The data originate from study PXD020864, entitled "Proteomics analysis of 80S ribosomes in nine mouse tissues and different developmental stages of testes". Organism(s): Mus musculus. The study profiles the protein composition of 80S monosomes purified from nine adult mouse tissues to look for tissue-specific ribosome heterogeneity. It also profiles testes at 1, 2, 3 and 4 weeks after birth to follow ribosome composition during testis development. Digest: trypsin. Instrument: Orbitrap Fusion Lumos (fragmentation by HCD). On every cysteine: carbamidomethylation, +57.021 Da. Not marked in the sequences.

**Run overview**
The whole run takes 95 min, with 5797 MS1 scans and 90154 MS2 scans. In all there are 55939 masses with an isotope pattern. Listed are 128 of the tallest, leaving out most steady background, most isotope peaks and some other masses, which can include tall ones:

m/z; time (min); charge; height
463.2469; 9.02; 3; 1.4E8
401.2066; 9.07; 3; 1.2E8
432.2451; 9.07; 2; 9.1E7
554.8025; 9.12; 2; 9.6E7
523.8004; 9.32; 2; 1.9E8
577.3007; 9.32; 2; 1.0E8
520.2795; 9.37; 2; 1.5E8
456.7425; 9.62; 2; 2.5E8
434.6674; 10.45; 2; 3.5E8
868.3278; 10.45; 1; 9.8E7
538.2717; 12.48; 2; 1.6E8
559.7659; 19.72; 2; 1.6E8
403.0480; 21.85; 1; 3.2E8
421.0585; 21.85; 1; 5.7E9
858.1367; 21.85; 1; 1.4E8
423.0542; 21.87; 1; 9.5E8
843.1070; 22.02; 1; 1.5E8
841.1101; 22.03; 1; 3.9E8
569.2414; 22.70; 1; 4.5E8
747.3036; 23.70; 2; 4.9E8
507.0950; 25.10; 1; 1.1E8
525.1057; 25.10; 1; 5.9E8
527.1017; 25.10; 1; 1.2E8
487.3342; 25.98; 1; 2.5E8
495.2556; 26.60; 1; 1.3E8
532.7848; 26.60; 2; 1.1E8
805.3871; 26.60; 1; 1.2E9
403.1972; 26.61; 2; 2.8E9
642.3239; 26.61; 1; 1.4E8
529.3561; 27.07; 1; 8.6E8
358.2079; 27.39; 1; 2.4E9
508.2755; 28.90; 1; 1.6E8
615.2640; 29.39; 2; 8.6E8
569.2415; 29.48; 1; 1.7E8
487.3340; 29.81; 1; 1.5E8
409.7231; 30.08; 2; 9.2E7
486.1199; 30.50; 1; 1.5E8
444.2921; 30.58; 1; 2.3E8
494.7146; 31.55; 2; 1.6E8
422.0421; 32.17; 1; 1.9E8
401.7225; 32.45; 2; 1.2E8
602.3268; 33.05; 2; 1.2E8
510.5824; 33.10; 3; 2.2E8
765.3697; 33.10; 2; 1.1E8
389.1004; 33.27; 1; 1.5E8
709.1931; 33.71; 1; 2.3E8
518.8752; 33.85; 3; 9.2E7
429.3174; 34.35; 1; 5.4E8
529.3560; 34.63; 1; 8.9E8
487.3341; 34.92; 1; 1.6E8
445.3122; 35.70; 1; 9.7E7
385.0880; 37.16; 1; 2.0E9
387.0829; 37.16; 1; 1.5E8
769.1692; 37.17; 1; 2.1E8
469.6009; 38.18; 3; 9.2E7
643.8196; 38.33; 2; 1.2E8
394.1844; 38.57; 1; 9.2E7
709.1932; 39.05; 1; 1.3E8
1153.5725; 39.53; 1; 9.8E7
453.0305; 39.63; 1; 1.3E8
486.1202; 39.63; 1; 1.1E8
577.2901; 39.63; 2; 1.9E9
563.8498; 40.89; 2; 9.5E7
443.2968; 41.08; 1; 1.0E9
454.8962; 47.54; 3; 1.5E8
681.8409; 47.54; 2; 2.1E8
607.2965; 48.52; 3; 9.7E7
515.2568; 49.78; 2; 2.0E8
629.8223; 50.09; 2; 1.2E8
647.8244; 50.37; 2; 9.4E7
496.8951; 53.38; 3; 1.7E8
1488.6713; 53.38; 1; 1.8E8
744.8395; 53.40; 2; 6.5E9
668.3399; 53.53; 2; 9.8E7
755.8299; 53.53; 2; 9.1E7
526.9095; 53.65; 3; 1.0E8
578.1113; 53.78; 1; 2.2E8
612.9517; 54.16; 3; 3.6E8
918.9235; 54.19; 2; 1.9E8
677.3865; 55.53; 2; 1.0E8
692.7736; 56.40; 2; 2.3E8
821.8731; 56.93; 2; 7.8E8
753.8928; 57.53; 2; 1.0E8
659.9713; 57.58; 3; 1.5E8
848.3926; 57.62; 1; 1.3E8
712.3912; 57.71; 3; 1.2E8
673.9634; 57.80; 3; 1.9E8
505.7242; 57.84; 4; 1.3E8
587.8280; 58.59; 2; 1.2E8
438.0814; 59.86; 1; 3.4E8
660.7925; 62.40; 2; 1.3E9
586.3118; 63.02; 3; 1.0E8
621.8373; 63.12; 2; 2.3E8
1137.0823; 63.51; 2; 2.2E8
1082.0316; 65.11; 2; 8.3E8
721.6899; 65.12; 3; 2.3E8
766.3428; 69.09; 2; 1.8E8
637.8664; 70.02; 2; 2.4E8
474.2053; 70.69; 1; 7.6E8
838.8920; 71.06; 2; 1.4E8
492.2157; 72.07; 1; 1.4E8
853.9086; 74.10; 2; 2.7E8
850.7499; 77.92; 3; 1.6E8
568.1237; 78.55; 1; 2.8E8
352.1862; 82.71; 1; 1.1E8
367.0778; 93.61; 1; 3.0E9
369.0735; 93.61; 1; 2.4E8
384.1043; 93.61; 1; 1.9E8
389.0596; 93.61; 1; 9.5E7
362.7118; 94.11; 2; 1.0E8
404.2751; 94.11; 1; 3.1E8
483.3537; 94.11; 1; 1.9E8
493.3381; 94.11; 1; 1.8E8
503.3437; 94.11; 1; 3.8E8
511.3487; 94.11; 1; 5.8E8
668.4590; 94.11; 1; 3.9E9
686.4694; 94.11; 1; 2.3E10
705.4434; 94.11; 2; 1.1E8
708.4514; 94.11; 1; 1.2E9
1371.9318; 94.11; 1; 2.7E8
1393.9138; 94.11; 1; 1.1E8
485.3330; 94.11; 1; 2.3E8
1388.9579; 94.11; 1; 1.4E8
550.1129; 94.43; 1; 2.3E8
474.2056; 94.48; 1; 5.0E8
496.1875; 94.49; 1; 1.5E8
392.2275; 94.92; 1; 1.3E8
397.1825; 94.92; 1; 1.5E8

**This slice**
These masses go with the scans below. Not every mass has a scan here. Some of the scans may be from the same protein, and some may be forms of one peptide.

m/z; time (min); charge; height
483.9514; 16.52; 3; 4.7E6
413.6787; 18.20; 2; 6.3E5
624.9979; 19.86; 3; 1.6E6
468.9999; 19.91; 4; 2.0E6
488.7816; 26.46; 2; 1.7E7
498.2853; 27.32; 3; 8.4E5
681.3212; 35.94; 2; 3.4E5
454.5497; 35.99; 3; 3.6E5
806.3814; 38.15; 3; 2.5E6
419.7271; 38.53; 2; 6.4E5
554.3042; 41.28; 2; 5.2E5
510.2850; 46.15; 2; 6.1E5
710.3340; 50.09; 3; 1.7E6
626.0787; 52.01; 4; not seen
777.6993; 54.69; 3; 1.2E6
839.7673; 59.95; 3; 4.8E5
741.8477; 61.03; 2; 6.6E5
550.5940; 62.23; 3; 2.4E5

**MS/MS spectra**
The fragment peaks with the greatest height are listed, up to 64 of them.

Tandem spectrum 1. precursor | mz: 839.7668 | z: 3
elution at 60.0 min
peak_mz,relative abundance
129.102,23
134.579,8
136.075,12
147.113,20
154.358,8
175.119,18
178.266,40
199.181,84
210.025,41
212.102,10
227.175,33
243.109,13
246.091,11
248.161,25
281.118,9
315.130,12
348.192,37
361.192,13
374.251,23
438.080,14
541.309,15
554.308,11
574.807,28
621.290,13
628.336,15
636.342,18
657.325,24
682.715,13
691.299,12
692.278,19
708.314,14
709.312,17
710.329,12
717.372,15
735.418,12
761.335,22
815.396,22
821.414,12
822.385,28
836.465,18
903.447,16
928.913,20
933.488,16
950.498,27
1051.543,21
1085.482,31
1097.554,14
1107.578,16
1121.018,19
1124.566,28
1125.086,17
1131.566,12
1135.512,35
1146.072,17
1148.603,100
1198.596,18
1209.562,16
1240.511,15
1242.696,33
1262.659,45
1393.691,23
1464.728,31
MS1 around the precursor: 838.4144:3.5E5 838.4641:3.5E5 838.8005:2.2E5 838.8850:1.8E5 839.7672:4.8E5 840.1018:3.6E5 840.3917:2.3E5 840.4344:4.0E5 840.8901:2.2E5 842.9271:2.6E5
Identified fragments: y1 (175.12), a2 (199.18), b2 (227.18), GDAA internal (315.13), TVF internal (348.19), y3 (374.25), b11(2+) (541.31), y5 (636.34), y12-NH3(2+) (710.33), y6 (735.42), y7 (836.47), y8-NH3 (933.49), y8 (950.50), y19-NH3(2+) (1051.54), y21(2+) (1146.07)
Best candidate: LIGDAAKNQVAM[Oxidation]NPQNTVFDAKR
Probability correct: 0.90
From: Heat shock 70 kDa protein 1-like (Hspa1l, P16627)

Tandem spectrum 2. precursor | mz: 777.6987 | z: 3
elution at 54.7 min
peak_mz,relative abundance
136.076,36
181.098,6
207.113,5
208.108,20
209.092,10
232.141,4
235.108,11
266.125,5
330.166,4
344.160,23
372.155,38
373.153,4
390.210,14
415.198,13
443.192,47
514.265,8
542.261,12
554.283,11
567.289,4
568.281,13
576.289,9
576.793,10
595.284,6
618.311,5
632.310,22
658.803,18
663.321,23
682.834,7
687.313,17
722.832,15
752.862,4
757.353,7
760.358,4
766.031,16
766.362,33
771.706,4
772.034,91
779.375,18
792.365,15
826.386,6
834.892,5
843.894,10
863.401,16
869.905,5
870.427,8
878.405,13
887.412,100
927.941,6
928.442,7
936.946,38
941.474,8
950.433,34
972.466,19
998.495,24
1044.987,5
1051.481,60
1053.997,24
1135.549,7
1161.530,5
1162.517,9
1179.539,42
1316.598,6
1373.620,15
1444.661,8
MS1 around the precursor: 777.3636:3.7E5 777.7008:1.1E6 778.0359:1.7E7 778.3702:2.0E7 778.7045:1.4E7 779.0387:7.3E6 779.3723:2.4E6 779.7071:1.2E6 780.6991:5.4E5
Identified fragments: no ion series assigned
Best candidate: not identified

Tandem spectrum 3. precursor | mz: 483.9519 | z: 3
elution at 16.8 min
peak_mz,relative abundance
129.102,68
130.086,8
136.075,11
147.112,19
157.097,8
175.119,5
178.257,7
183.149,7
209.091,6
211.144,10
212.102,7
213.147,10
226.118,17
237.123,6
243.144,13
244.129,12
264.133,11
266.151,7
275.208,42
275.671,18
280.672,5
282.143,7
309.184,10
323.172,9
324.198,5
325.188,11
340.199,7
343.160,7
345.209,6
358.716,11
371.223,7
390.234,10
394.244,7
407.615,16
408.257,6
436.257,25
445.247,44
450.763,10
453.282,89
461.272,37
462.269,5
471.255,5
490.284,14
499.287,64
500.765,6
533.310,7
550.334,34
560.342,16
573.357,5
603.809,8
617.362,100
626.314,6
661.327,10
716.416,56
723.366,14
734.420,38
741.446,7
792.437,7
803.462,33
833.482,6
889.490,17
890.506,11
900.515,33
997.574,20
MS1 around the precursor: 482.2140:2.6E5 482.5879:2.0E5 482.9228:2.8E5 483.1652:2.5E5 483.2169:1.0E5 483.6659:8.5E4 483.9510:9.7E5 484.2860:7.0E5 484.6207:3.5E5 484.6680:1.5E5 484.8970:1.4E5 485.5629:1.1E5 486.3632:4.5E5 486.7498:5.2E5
Identified fragments: y1-H2O (129.10), y1-NH3 (130.09), y1 (147.11), VG internal (157.10), PL-CO internal (183.15), PL internal (211.14), NP internal (212.10), b2-NH3 (226.12), b2 (243.14), DK internal (244.13), PPS-H2O internal (264.13), y2 (275.21), b5(2+) (275.67), y5(2+) (280.67), PPS internal (282.14), y6(2+) (309.18), b3-NH3 (323.17), b6(2+) (324.20), NPL internal (325.19), b3 (340.20), GVAD internal (343.16), y7(2+) (358.72), y3 (390.23), b4-NH3 (436.26), y9(2+) (450.76), b4 (453.28), y4 (461.27), y10-H2O(2+) (490.28), y10(2+) (499.29), b5-NH3 (533.31), b5 (550.33), y5 (560.34), y6 (617.36), b7 (734.42), y8 (803.46), b8 (833.48), b9 (890.51), y9 (900.52), y10 (997.57)
Best candidate: KNPLPPSVGVADKK
Probability correct: 0.99
From: SERPINE1 mRNA-binding protein 1 (Serbp1, Q9CY58)

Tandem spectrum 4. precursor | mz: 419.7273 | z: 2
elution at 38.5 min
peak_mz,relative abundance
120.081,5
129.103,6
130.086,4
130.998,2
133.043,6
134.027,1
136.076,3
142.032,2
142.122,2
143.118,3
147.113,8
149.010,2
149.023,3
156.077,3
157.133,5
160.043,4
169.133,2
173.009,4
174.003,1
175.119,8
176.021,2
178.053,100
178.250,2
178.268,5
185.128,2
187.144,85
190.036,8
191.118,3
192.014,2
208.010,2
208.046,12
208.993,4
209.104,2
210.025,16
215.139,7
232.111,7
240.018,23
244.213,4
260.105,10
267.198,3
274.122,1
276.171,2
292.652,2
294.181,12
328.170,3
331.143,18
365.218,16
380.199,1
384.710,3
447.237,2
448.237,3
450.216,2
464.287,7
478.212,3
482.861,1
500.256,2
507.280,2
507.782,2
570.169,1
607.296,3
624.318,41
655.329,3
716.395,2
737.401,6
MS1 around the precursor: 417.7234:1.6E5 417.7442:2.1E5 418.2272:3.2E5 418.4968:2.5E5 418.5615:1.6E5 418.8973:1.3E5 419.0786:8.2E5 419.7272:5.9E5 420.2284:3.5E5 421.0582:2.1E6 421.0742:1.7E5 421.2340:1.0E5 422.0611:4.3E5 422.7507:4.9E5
Identified fragments: imm. F (120.08), y1-H2O (129.10), y1-NH3 (130.09), imm. C(cam) (133.04), y1 (147.11), a2 (187.14), b2 (215.14), y2-H2O (276.17), y2 (294.18), CVA internal (331.14), y3 (365.22), y4 (464.29), CVAF internal (478.21), y5-NH3 (607.30), y5 (624.32), y6 (737.40)
Best candidate: TLCVAFK
Probability correct: 0.99
From: Phospholipid-transporting ATPase 11C (Atp11c, Q9QZW0)

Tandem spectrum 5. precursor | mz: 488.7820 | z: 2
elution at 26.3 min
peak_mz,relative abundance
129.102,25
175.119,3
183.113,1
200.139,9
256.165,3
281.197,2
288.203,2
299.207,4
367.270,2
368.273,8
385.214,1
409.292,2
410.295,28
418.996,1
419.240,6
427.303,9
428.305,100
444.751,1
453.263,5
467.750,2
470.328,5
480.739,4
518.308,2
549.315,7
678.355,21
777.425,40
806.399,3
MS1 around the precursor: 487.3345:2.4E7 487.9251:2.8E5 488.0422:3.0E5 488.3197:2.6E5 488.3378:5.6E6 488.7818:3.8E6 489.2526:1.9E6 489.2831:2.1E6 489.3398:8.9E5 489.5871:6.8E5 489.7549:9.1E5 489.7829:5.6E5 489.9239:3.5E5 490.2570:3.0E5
Identified fragments: y1 (175.12), b2-NH3 (183.11), b2 (200.14), b3-H2O (281.20), y2 (288.20), b3 (299.21), y7-NH3(2+) (444.75), y7(2+) (453.26), y4 (549.32), y5 (678.36), y6 (777.43)
Best candidate: AKVEFNIR
Probability correct: 0.99
From: SERPINE1 mRNA-binding protein 1 (Serbp1, Q9CY58)

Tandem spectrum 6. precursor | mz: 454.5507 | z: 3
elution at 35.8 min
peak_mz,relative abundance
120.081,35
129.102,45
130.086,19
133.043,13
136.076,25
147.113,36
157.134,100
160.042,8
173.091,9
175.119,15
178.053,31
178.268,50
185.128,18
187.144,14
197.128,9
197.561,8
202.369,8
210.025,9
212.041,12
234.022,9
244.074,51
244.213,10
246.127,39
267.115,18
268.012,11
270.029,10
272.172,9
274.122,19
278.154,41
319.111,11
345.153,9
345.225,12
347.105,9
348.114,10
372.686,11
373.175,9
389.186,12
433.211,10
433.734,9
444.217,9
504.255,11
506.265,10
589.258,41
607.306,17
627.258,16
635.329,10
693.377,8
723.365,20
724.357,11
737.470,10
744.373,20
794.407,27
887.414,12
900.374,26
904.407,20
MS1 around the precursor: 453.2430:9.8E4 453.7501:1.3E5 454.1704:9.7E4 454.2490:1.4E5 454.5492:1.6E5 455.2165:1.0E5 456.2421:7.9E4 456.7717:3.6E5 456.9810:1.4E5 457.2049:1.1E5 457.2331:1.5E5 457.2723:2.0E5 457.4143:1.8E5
Identified fragments: y1-H2O (129.10), y1-NH3 (130.09), imm. C(cam) (133.04), y1 (147.11), a2 (157.13), b2 (185.13), y2 (278.15), b3 (345.15), y6(2+) (372.69), y3-H2O (389.19), y4 (506.27), y9(2+) (589.26), y5 (607.31), y6 (744.37), y7 (904.41)
Best candidate: ALCLCHTVEMK
Probability correct: 0.99
From: Phospholipid-transporting ATPase 11C (Atp11c, Q9QZW0)

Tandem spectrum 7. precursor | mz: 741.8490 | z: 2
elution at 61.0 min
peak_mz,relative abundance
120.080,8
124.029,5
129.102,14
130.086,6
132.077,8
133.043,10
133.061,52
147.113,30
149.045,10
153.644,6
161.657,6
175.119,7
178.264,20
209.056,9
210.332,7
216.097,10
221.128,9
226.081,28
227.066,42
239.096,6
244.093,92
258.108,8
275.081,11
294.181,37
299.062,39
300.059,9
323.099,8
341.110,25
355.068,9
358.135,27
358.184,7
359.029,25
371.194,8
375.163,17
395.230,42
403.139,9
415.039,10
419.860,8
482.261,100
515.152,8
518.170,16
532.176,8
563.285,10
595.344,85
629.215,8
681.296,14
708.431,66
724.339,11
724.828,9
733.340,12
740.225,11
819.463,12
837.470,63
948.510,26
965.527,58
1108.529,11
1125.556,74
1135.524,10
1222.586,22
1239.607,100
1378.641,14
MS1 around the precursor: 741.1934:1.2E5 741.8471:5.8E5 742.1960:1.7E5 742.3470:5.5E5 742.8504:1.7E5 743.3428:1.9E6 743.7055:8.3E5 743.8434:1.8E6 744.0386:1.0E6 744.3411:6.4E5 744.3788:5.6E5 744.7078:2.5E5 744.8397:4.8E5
Identified fragments: imm. F (120.08), y1-H2O (129.10), y1-NH3 (130.09), imm. C(cam) (133.04), y1 (147.11), a2 (216.10), b2-H2O (226.08), b2-NH3 (227.07), b2 (244.09), QE internal (258.11), NC internal (275.08), y2 (294.18), b3-NH3 (341.11), b3 (358.14), QEI internal (371.19), y3 (395.23), QNC internal (403.14), y4 (482.26), b4 (518.17), y9(2+) (563.29), y5 (595.34), y6 (708.43), parent-NH3(2+) (733.34), y7-H2O (819.46), y7 (837.47), y8-NH3 (948.51), y8 (965.53), y9-NH3 (1108.53), y9 (1125.56), y10-NH3 (1222.59), y10 (1239.61)
Best candidate: DQNCQEILSTFK
Probability correct: 0.99
From: ADP-ribosyl cyclase/cyclic ADP-ribose hydrolase 1 (Cd38, P56528)

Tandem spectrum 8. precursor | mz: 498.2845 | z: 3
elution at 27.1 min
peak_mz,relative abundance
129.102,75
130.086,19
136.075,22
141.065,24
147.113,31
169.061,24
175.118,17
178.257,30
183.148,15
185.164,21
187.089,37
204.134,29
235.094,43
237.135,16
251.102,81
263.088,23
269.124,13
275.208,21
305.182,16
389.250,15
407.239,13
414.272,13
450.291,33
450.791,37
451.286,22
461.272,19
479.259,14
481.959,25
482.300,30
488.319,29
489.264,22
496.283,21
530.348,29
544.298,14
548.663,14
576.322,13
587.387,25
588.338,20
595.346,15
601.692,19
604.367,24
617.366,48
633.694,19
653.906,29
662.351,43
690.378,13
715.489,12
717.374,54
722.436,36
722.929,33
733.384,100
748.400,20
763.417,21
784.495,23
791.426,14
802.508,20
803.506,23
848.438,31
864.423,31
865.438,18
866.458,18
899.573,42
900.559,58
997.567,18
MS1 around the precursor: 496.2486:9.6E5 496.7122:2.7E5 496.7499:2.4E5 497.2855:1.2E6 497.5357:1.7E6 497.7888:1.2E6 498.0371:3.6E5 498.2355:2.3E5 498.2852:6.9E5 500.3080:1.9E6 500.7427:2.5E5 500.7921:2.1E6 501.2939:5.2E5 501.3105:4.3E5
Identified fragments: y1-H2O (129.10), y1-NH3 (130.09), y1 (147.11), b2-NH3 (269.12), y2 (275.21), y4 (461.27), b4-NH3 (479.26), b4 (496.28), y12-H2O(2+) (595.35), y6 (617.37), y10 (997.57)
Best candidate: K[Carbamyl]NPLPPSVGVADKK
Probability correct: 0.35
From: SERPINE1 mRNA-binding protein 1 (Serbp1, Q9CY58), if the peptide is right

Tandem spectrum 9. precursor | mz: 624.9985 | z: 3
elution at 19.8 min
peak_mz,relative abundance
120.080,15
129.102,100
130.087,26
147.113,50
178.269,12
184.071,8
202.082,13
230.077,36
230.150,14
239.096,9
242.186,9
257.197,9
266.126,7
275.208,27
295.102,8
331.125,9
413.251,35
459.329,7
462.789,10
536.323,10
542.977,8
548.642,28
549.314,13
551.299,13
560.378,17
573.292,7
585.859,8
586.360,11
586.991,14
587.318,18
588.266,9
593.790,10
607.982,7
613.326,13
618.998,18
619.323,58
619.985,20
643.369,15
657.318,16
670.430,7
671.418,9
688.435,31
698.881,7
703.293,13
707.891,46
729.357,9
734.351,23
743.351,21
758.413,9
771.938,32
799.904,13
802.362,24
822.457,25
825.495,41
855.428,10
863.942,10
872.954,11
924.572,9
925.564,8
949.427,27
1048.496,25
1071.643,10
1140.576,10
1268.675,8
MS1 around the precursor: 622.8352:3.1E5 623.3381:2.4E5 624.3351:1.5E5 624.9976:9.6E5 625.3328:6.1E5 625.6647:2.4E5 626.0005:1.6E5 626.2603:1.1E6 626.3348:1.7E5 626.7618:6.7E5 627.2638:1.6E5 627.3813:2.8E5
Identified fragments: imm. F (120.08), y1-H2O (129.10), y1-NH3 (130.09), y1 (147.11), a2 (202.08), b2 (230.08), TK internal (230.15), IK internal (242.19), y2-H2O (257.20), HQ internal (266.13), y2 (275.21), b3 (331.13), y7(2+) (413.25), y4 (459.33), y8(2+) (462.79), y9(2+) (536.32), y14(3+) (548.64), y5 (560.38), y10(2+) (585.86), y10(2+) 13C (586.36), b5 (588.27), parent-H2O(3+) (619.00), parent-NH3(3+) (619.32), y11(2+) (643.37), b11(2+) (657.32), y6-H2O (670.43), y6-NH3 (671.42), y6 (688.44), y12-H2O(2+) (698.88), b6 (703.29), y12(2+) (707.89), b13-H2O(2+) (734.35), b13(2+) (743.35), y13(2+) (771.94), b14(2+) (799.90), b7 (802.36), y14(2+) (822.46), y7 (825.50), b15-NH3(2+) (855.43), b15(2+) (863.94), y8 (924.57), b8 (949.43), b9 (1048.50), y9 (1071.64)
Best candidate: NDTKEDVFVHQTAIKK
Probability correct: 0.99
From: Y-box-binding protein 1 (Ybx1, P62960) (or a close relative)

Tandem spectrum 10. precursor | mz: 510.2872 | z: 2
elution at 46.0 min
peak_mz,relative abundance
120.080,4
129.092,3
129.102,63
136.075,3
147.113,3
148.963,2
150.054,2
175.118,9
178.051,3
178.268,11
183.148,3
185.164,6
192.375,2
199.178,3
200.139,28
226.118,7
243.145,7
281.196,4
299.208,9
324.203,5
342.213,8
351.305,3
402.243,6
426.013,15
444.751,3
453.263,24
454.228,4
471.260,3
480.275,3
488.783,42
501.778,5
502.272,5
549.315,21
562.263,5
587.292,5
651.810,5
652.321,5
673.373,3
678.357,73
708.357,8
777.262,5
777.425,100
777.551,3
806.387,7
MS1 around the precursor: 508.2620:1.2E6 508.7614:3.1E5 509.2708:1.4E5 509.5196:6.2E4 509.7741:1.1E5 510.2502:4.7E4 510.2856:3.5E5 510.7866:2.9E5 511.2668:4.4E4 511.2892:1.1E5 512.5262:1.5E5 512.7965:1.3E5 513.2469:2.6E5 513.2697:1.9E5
Compared with scan 5, this peptide measures about 43.01 Da heavier. Shared peaks include scan 5's y1, y4, y5, y6 and y7(2+). Moved by the same mass: that scan's b2 to 243.15, b3 to 342.21.
Identified fragments: imm. F (120.08), y1 (175.12), b2-NH3 (226.12), b2 (243.15), b3-H2O (324.20), b3 (342.21), y3 (402.24), y7-NH3(2+) (444.75), y7(2+) (453.26), b4-NH3 (454.23), b4 (471.26), y4 (549.32), y5 (678.36), y6 (777.43)
Best candidate: [Carbamyl]-AKVEFNIR
Probability correct: 0.85
From: SERPINE1 mRNA-binding protein 1 (Serbp1, Q9CY58)

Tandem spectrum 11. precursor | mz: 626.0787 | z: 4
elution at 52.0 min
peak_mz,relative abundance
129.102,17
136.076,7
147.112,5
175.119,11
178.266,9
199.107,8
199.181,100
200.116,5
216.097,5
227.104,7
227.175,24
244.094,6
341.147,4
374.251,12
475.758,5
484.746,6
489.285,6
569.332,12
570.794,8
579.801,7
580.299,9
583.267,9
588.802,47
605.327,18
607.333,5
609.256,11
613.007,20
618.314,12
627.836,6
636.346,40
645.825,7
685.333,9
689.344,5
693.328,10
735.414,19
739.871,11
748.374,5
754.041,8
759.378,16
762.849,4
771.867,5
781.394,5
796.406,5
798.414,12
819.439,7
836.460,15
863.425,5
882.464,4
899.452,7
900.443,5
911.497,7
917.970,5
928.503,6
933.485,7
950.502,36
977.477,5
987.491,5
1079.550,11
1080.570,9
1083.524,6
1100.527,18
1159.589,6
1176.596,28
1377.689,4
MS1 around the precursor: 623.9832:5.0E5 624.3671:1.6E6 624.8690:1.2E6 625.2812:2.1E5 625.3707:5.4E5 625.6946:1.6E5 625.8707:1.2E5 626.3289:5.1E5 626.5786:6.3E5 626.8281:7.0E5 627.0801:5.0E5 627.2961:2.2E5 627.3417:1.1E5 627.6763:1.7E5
Against scan 1, this peptide measures about 15.99 Da lighter. Recurring here: scan 1's b2, y1, y3, y5, y6, y7 and y8.
Identified fragments: y1 (175.12), a2 (199.18), b2 (227.18), GDA internal (244.09), y3 (374.25), y8(2+) (475.76), y4 (489.29), y10-NH3(2+) (579.80), y10-NH3(2+) 13C (580.30), y5 (636.35), y6 (735.41), y7-NH3 (819.44), y7 (836.46), b9 (911.50), b18(2+) (933.49), y8 (950.50)
Best candidate: LIGDAAKNQVAMNPQNTVFDAKR
Probability correct: 0.90
From: Heat shock 70 kDa protein 1-like (Hspa1l, P16627)

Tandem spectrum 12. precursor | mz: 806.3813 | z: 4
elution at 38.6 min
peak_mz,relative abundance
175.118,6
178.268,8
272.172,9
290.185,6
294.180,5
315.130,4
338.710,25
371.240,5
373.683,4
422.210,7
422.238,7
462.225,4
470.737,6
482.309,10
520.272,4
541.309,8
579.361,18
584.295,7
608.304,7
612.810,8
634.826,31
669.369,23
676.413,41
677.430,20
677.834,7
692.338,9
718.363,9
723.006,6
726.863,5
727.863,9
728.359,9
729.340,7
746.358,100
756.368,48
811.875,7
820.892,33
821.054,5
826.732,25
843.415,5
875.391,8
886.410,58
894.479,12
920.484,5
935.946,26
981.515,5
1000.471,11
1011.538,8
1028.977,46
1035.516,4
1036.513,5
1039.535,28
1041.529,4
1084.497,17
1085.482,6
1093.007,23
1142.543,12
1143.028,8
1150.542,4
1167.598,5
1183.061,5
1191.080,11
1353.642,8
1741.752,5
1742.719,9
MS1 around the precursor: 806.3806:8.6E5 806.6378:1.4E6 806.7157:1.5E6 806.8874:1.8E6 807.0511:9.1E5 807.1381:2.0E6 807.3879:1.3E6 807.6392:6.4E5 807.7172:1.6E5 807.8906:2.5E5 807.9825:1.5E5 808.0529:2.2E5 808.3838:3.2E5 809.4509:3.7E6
Identified fragments: no ion series assigned
Best candidate: unidentified

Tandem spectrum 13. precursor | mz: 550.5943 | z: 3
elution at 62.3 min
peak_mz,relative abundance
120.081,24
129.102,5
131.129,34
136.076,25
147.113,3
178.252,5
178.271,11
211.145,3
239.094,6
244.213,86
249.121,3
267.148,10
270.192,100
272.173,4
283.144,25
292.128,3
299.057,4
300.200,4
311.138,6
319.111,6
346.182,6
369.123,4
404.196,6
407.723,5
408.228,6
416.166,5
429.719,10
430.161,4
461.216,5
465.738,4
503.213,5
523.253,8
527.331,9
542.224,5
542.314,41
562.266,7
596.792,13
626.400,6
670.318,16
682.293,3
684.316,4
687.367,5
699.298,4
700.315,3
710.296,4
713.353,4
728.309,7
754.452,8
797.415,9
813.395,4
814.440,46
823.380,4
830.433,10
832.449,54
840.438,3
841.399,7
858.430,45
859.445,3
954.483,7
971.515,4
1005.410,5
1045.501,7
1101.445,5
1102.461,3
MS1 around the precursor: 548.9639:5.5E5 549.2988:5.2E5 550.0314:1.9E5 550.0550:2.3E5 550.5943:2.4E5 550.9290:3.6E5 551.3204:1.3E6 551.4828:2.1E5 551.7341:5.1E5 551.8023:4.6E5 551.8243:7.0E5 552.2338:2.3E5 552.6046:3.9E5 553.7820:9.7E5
Identified fragments: imm. F (120.08), imm. Y (136.08), a2 (283.14), b2 (311.14), y3 (346.18), y8(2+) (408.23), y9(2+) (465.74), y10(2+) (523.25), y11(2+) (596.79), y12(2+) (670.32), y10 (1045.50)
Best candidate: YFFFDDGNGLKGNR
Probability correct: 0.90
From: Signal peptidase complex subunit 3 (Spcs3, Q6ZWQ7)

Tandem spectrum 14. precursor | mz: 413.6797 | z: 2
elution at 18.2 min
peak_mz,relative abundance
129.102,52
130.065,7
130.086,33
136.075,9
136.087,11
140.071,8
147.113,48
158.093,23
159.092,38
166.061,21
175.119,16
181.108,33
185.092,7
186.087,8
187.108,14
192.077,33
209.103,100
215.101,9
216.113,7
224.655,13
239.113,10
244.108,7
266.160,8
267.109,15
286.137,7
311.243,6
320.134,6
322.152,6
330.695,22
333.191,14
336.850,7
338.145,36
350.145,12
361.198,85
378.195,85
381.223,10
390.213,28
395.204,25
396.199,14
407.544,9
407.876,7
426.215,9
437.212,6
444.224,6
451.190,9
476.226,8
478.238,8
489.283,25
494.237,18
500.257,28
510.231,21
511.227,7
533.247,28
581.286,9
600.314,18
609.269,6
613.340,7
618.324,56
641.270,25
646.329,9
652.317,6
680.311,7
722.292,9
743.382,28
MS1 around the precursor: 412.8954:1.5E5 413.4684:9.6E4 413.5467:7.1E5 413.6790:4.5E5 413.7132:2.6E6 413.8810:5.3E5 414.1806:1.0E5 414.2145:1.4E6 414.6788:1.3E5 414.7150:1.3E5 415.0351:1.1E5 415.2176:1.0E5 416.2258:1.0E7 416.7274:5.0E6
Identified fragments: imm. Y (136.08), a2 (158.09), y1 (175.12), b2 (186.09), y3 (395.20), y4 (510.23), y5 (641.27)
Best candidate: NAMDGYR
Probability correct: 0.90
From: Phospholipid-transporting ATPase 11C (Atp11c, Q9QZW0)
Probable co-eluting peptide: ETHKPLGDWR (3+), giving y2 (361.20), y3 (476.23), y4 (533.25), y5 (646.33), y6 (743.38)

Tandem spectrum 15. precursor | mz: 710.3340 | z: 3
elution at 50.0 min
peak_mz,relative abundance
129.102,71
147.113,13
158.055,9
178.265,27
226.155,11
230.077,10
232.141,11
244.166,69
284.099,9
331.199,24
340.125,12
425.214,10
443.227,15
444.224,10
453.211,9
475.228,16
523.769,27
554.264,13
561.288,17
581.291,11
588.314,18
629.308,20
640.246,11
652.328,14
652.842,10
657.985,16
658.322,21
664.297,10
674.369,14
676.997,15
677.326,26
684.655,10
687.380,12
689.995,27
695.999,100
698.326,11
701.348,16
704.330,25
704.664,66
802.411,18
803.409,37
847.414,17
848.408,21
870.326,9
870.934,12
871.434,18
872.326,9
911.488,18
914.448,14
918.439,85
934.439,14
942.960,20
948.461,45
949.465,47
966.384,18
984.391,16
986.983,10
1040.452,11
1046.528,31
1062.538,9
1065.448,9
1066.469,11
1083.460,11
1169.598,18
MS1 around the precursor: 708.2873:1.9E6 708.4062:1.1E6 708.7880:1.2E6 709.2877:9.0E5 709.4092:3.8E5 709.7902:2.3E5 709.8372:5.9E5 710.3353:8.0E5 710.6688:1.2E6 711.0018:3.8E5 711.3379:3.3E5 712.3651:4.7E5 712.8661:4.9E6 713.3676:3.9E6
Identified fragments: y1-H2O (129.10), y1 (147.11), b2 (158.06), y2-H2O (226.16), y2 (244.17), b4-H2O (284.10), y3 (331.20), WGTV internal (444.22), y9(2+) (523.77), y5 (561.29), b7 (640.25), y12(2+) (652.33), y18(3+) (657.99), y18(3+) 13C (658.32), y6 (674.37), parent-H2O(3+) (704.33), parent-NH3(3+) (704.66), y14(2+) (802.41), y7 (803.41), y15(2+) (870.93), y15(2+) 13C (871.43), y16(2+) (914.45), y8 (918.44), y17-NH3(2+) (934.44), y17(2+) (942.96), b10-H2O (966.38), b10 (984.39), y9 (1046.53), b11-H2O (1065.45), b11 (1083.46)
Best candidate: [Carbamyl]-GGSGSHNWGTVKDELTESPK
Probability correct: 0.80
From: SERPINE1 mRNA-binding protein 1 (Serbp1, Q9CY58), if the peptide is right

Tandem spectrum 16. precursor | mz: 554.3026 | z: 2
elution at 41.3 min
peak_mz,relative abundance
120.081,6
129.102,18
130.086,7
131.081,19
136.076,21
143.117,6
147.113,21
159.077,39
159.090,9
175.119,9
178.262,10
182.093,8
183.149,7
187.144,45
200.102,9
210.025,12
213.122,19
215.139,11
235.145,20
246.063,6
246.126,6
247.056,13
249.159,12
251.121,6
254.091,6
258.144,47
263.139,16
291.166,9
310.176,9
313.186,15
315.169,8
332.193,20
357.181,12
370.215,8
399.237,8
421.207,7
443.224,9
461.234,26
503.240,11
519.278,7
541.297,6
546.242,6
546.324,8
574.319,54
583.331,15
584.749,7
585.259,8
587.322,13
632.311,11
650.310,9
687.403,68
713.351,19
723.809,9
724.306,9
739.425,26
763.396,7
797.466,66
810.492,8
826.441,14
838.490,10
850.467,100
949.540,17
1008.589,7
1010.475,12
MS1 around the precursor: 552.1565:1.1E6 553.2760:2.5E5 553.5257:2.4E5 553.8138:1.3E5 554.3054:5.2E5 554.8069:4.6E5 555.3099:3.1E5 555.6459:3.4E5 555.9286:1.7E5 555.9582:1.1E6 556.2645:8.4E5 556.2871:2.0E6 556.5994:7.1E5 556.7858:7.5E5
Identified fragments: y1-H2O (129.10), y1-NH3 (130.09), a2 (131.08), imm. Y (136.08), y1 (147.11), b2 (159.08), VY-CO internal (235.15), b3 (258.14), VY internal (263.14), y3-NH3 (315.17), y3 (332.19), b4 (421.21), y4-H2O (443.22), y4 (461.23), YIIE internal (519.28), y5 (574.32), y6 (687.40), y7 (850.47), y8 (949.54)
Best candidate: SAVYIIENAK
Probability correct: 0.99
From: Phospholipid-transporting ATPase 11C (Atp11c, Q9QZW0)

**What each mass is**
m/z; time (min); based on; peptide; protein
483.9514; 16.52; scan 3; KNPLPPSVGVADKK; Serbp1
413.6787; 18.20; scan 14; NAMDGYR; Atp11c
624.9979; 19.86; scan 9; NDTKEDVFVHQTAIKK; Ybx1 (or a close relative)
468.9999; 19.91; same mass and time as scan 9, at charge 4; NDTKEDVFVHQTAIKK; Ybx1 (or a close relative)
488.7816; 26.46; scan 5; AKVEFNIR; Serbp1
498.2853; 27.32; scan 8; K[Carbamyl]NPLPPSVGVADKK (only a guess); Serbp1, if the peptide is right
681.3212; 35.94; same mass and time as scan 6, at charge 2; ALCLCHTVEMK; Atp11c
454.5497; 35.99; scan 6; ALCLCHTVEMK; Atp11c
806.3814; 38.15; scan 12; unknown; -
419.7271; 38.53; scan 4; TLCVAFK; Atp11c
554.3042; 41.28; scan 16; SAVYIIENAK; Atp11c
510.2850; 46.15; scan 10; [Carbamyl]-AKVEFNIR; Serbp1
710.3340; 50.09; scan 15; [Carbamyl]-GGSGSHNWGTVKDELTESPK (uncertain); Serbp1, if the peptide is right
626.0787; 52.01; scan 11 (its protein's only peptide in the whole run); LIGDAAKNQVAMNPQNTVFDAKR; Hspa1l (rests on one peptide)
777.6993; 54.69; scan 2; unknown; -
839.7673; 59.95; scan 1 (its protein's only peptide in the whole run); LIGDAAKNQVAM[Oxidation]NPQNTVFDAKR; Hspa1l (rests on one peptide)
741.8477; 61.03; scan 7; DQNCQEILSTFK; Cd38
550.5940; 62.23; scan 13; YFFFDDGNGLKGNR; Spcs3

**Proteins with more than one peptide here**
- Scans 3, 5 and 10: 2 peptides of SERPINE1 mRNA-binding protein 1 (Serbp1, Q9CY58). These scans cover residues 79-92 and 301-308 of its 407 residues. Scans 8 and 15 may belong here too.
- Scans 4, 6, 14 and 16: 4 peptides of Phospholipid-transporting ATPase 11C (Atp11c, Q9QZW0). These scans cover residues 123-132, 465-475 and 588-601 of its 1129 residues.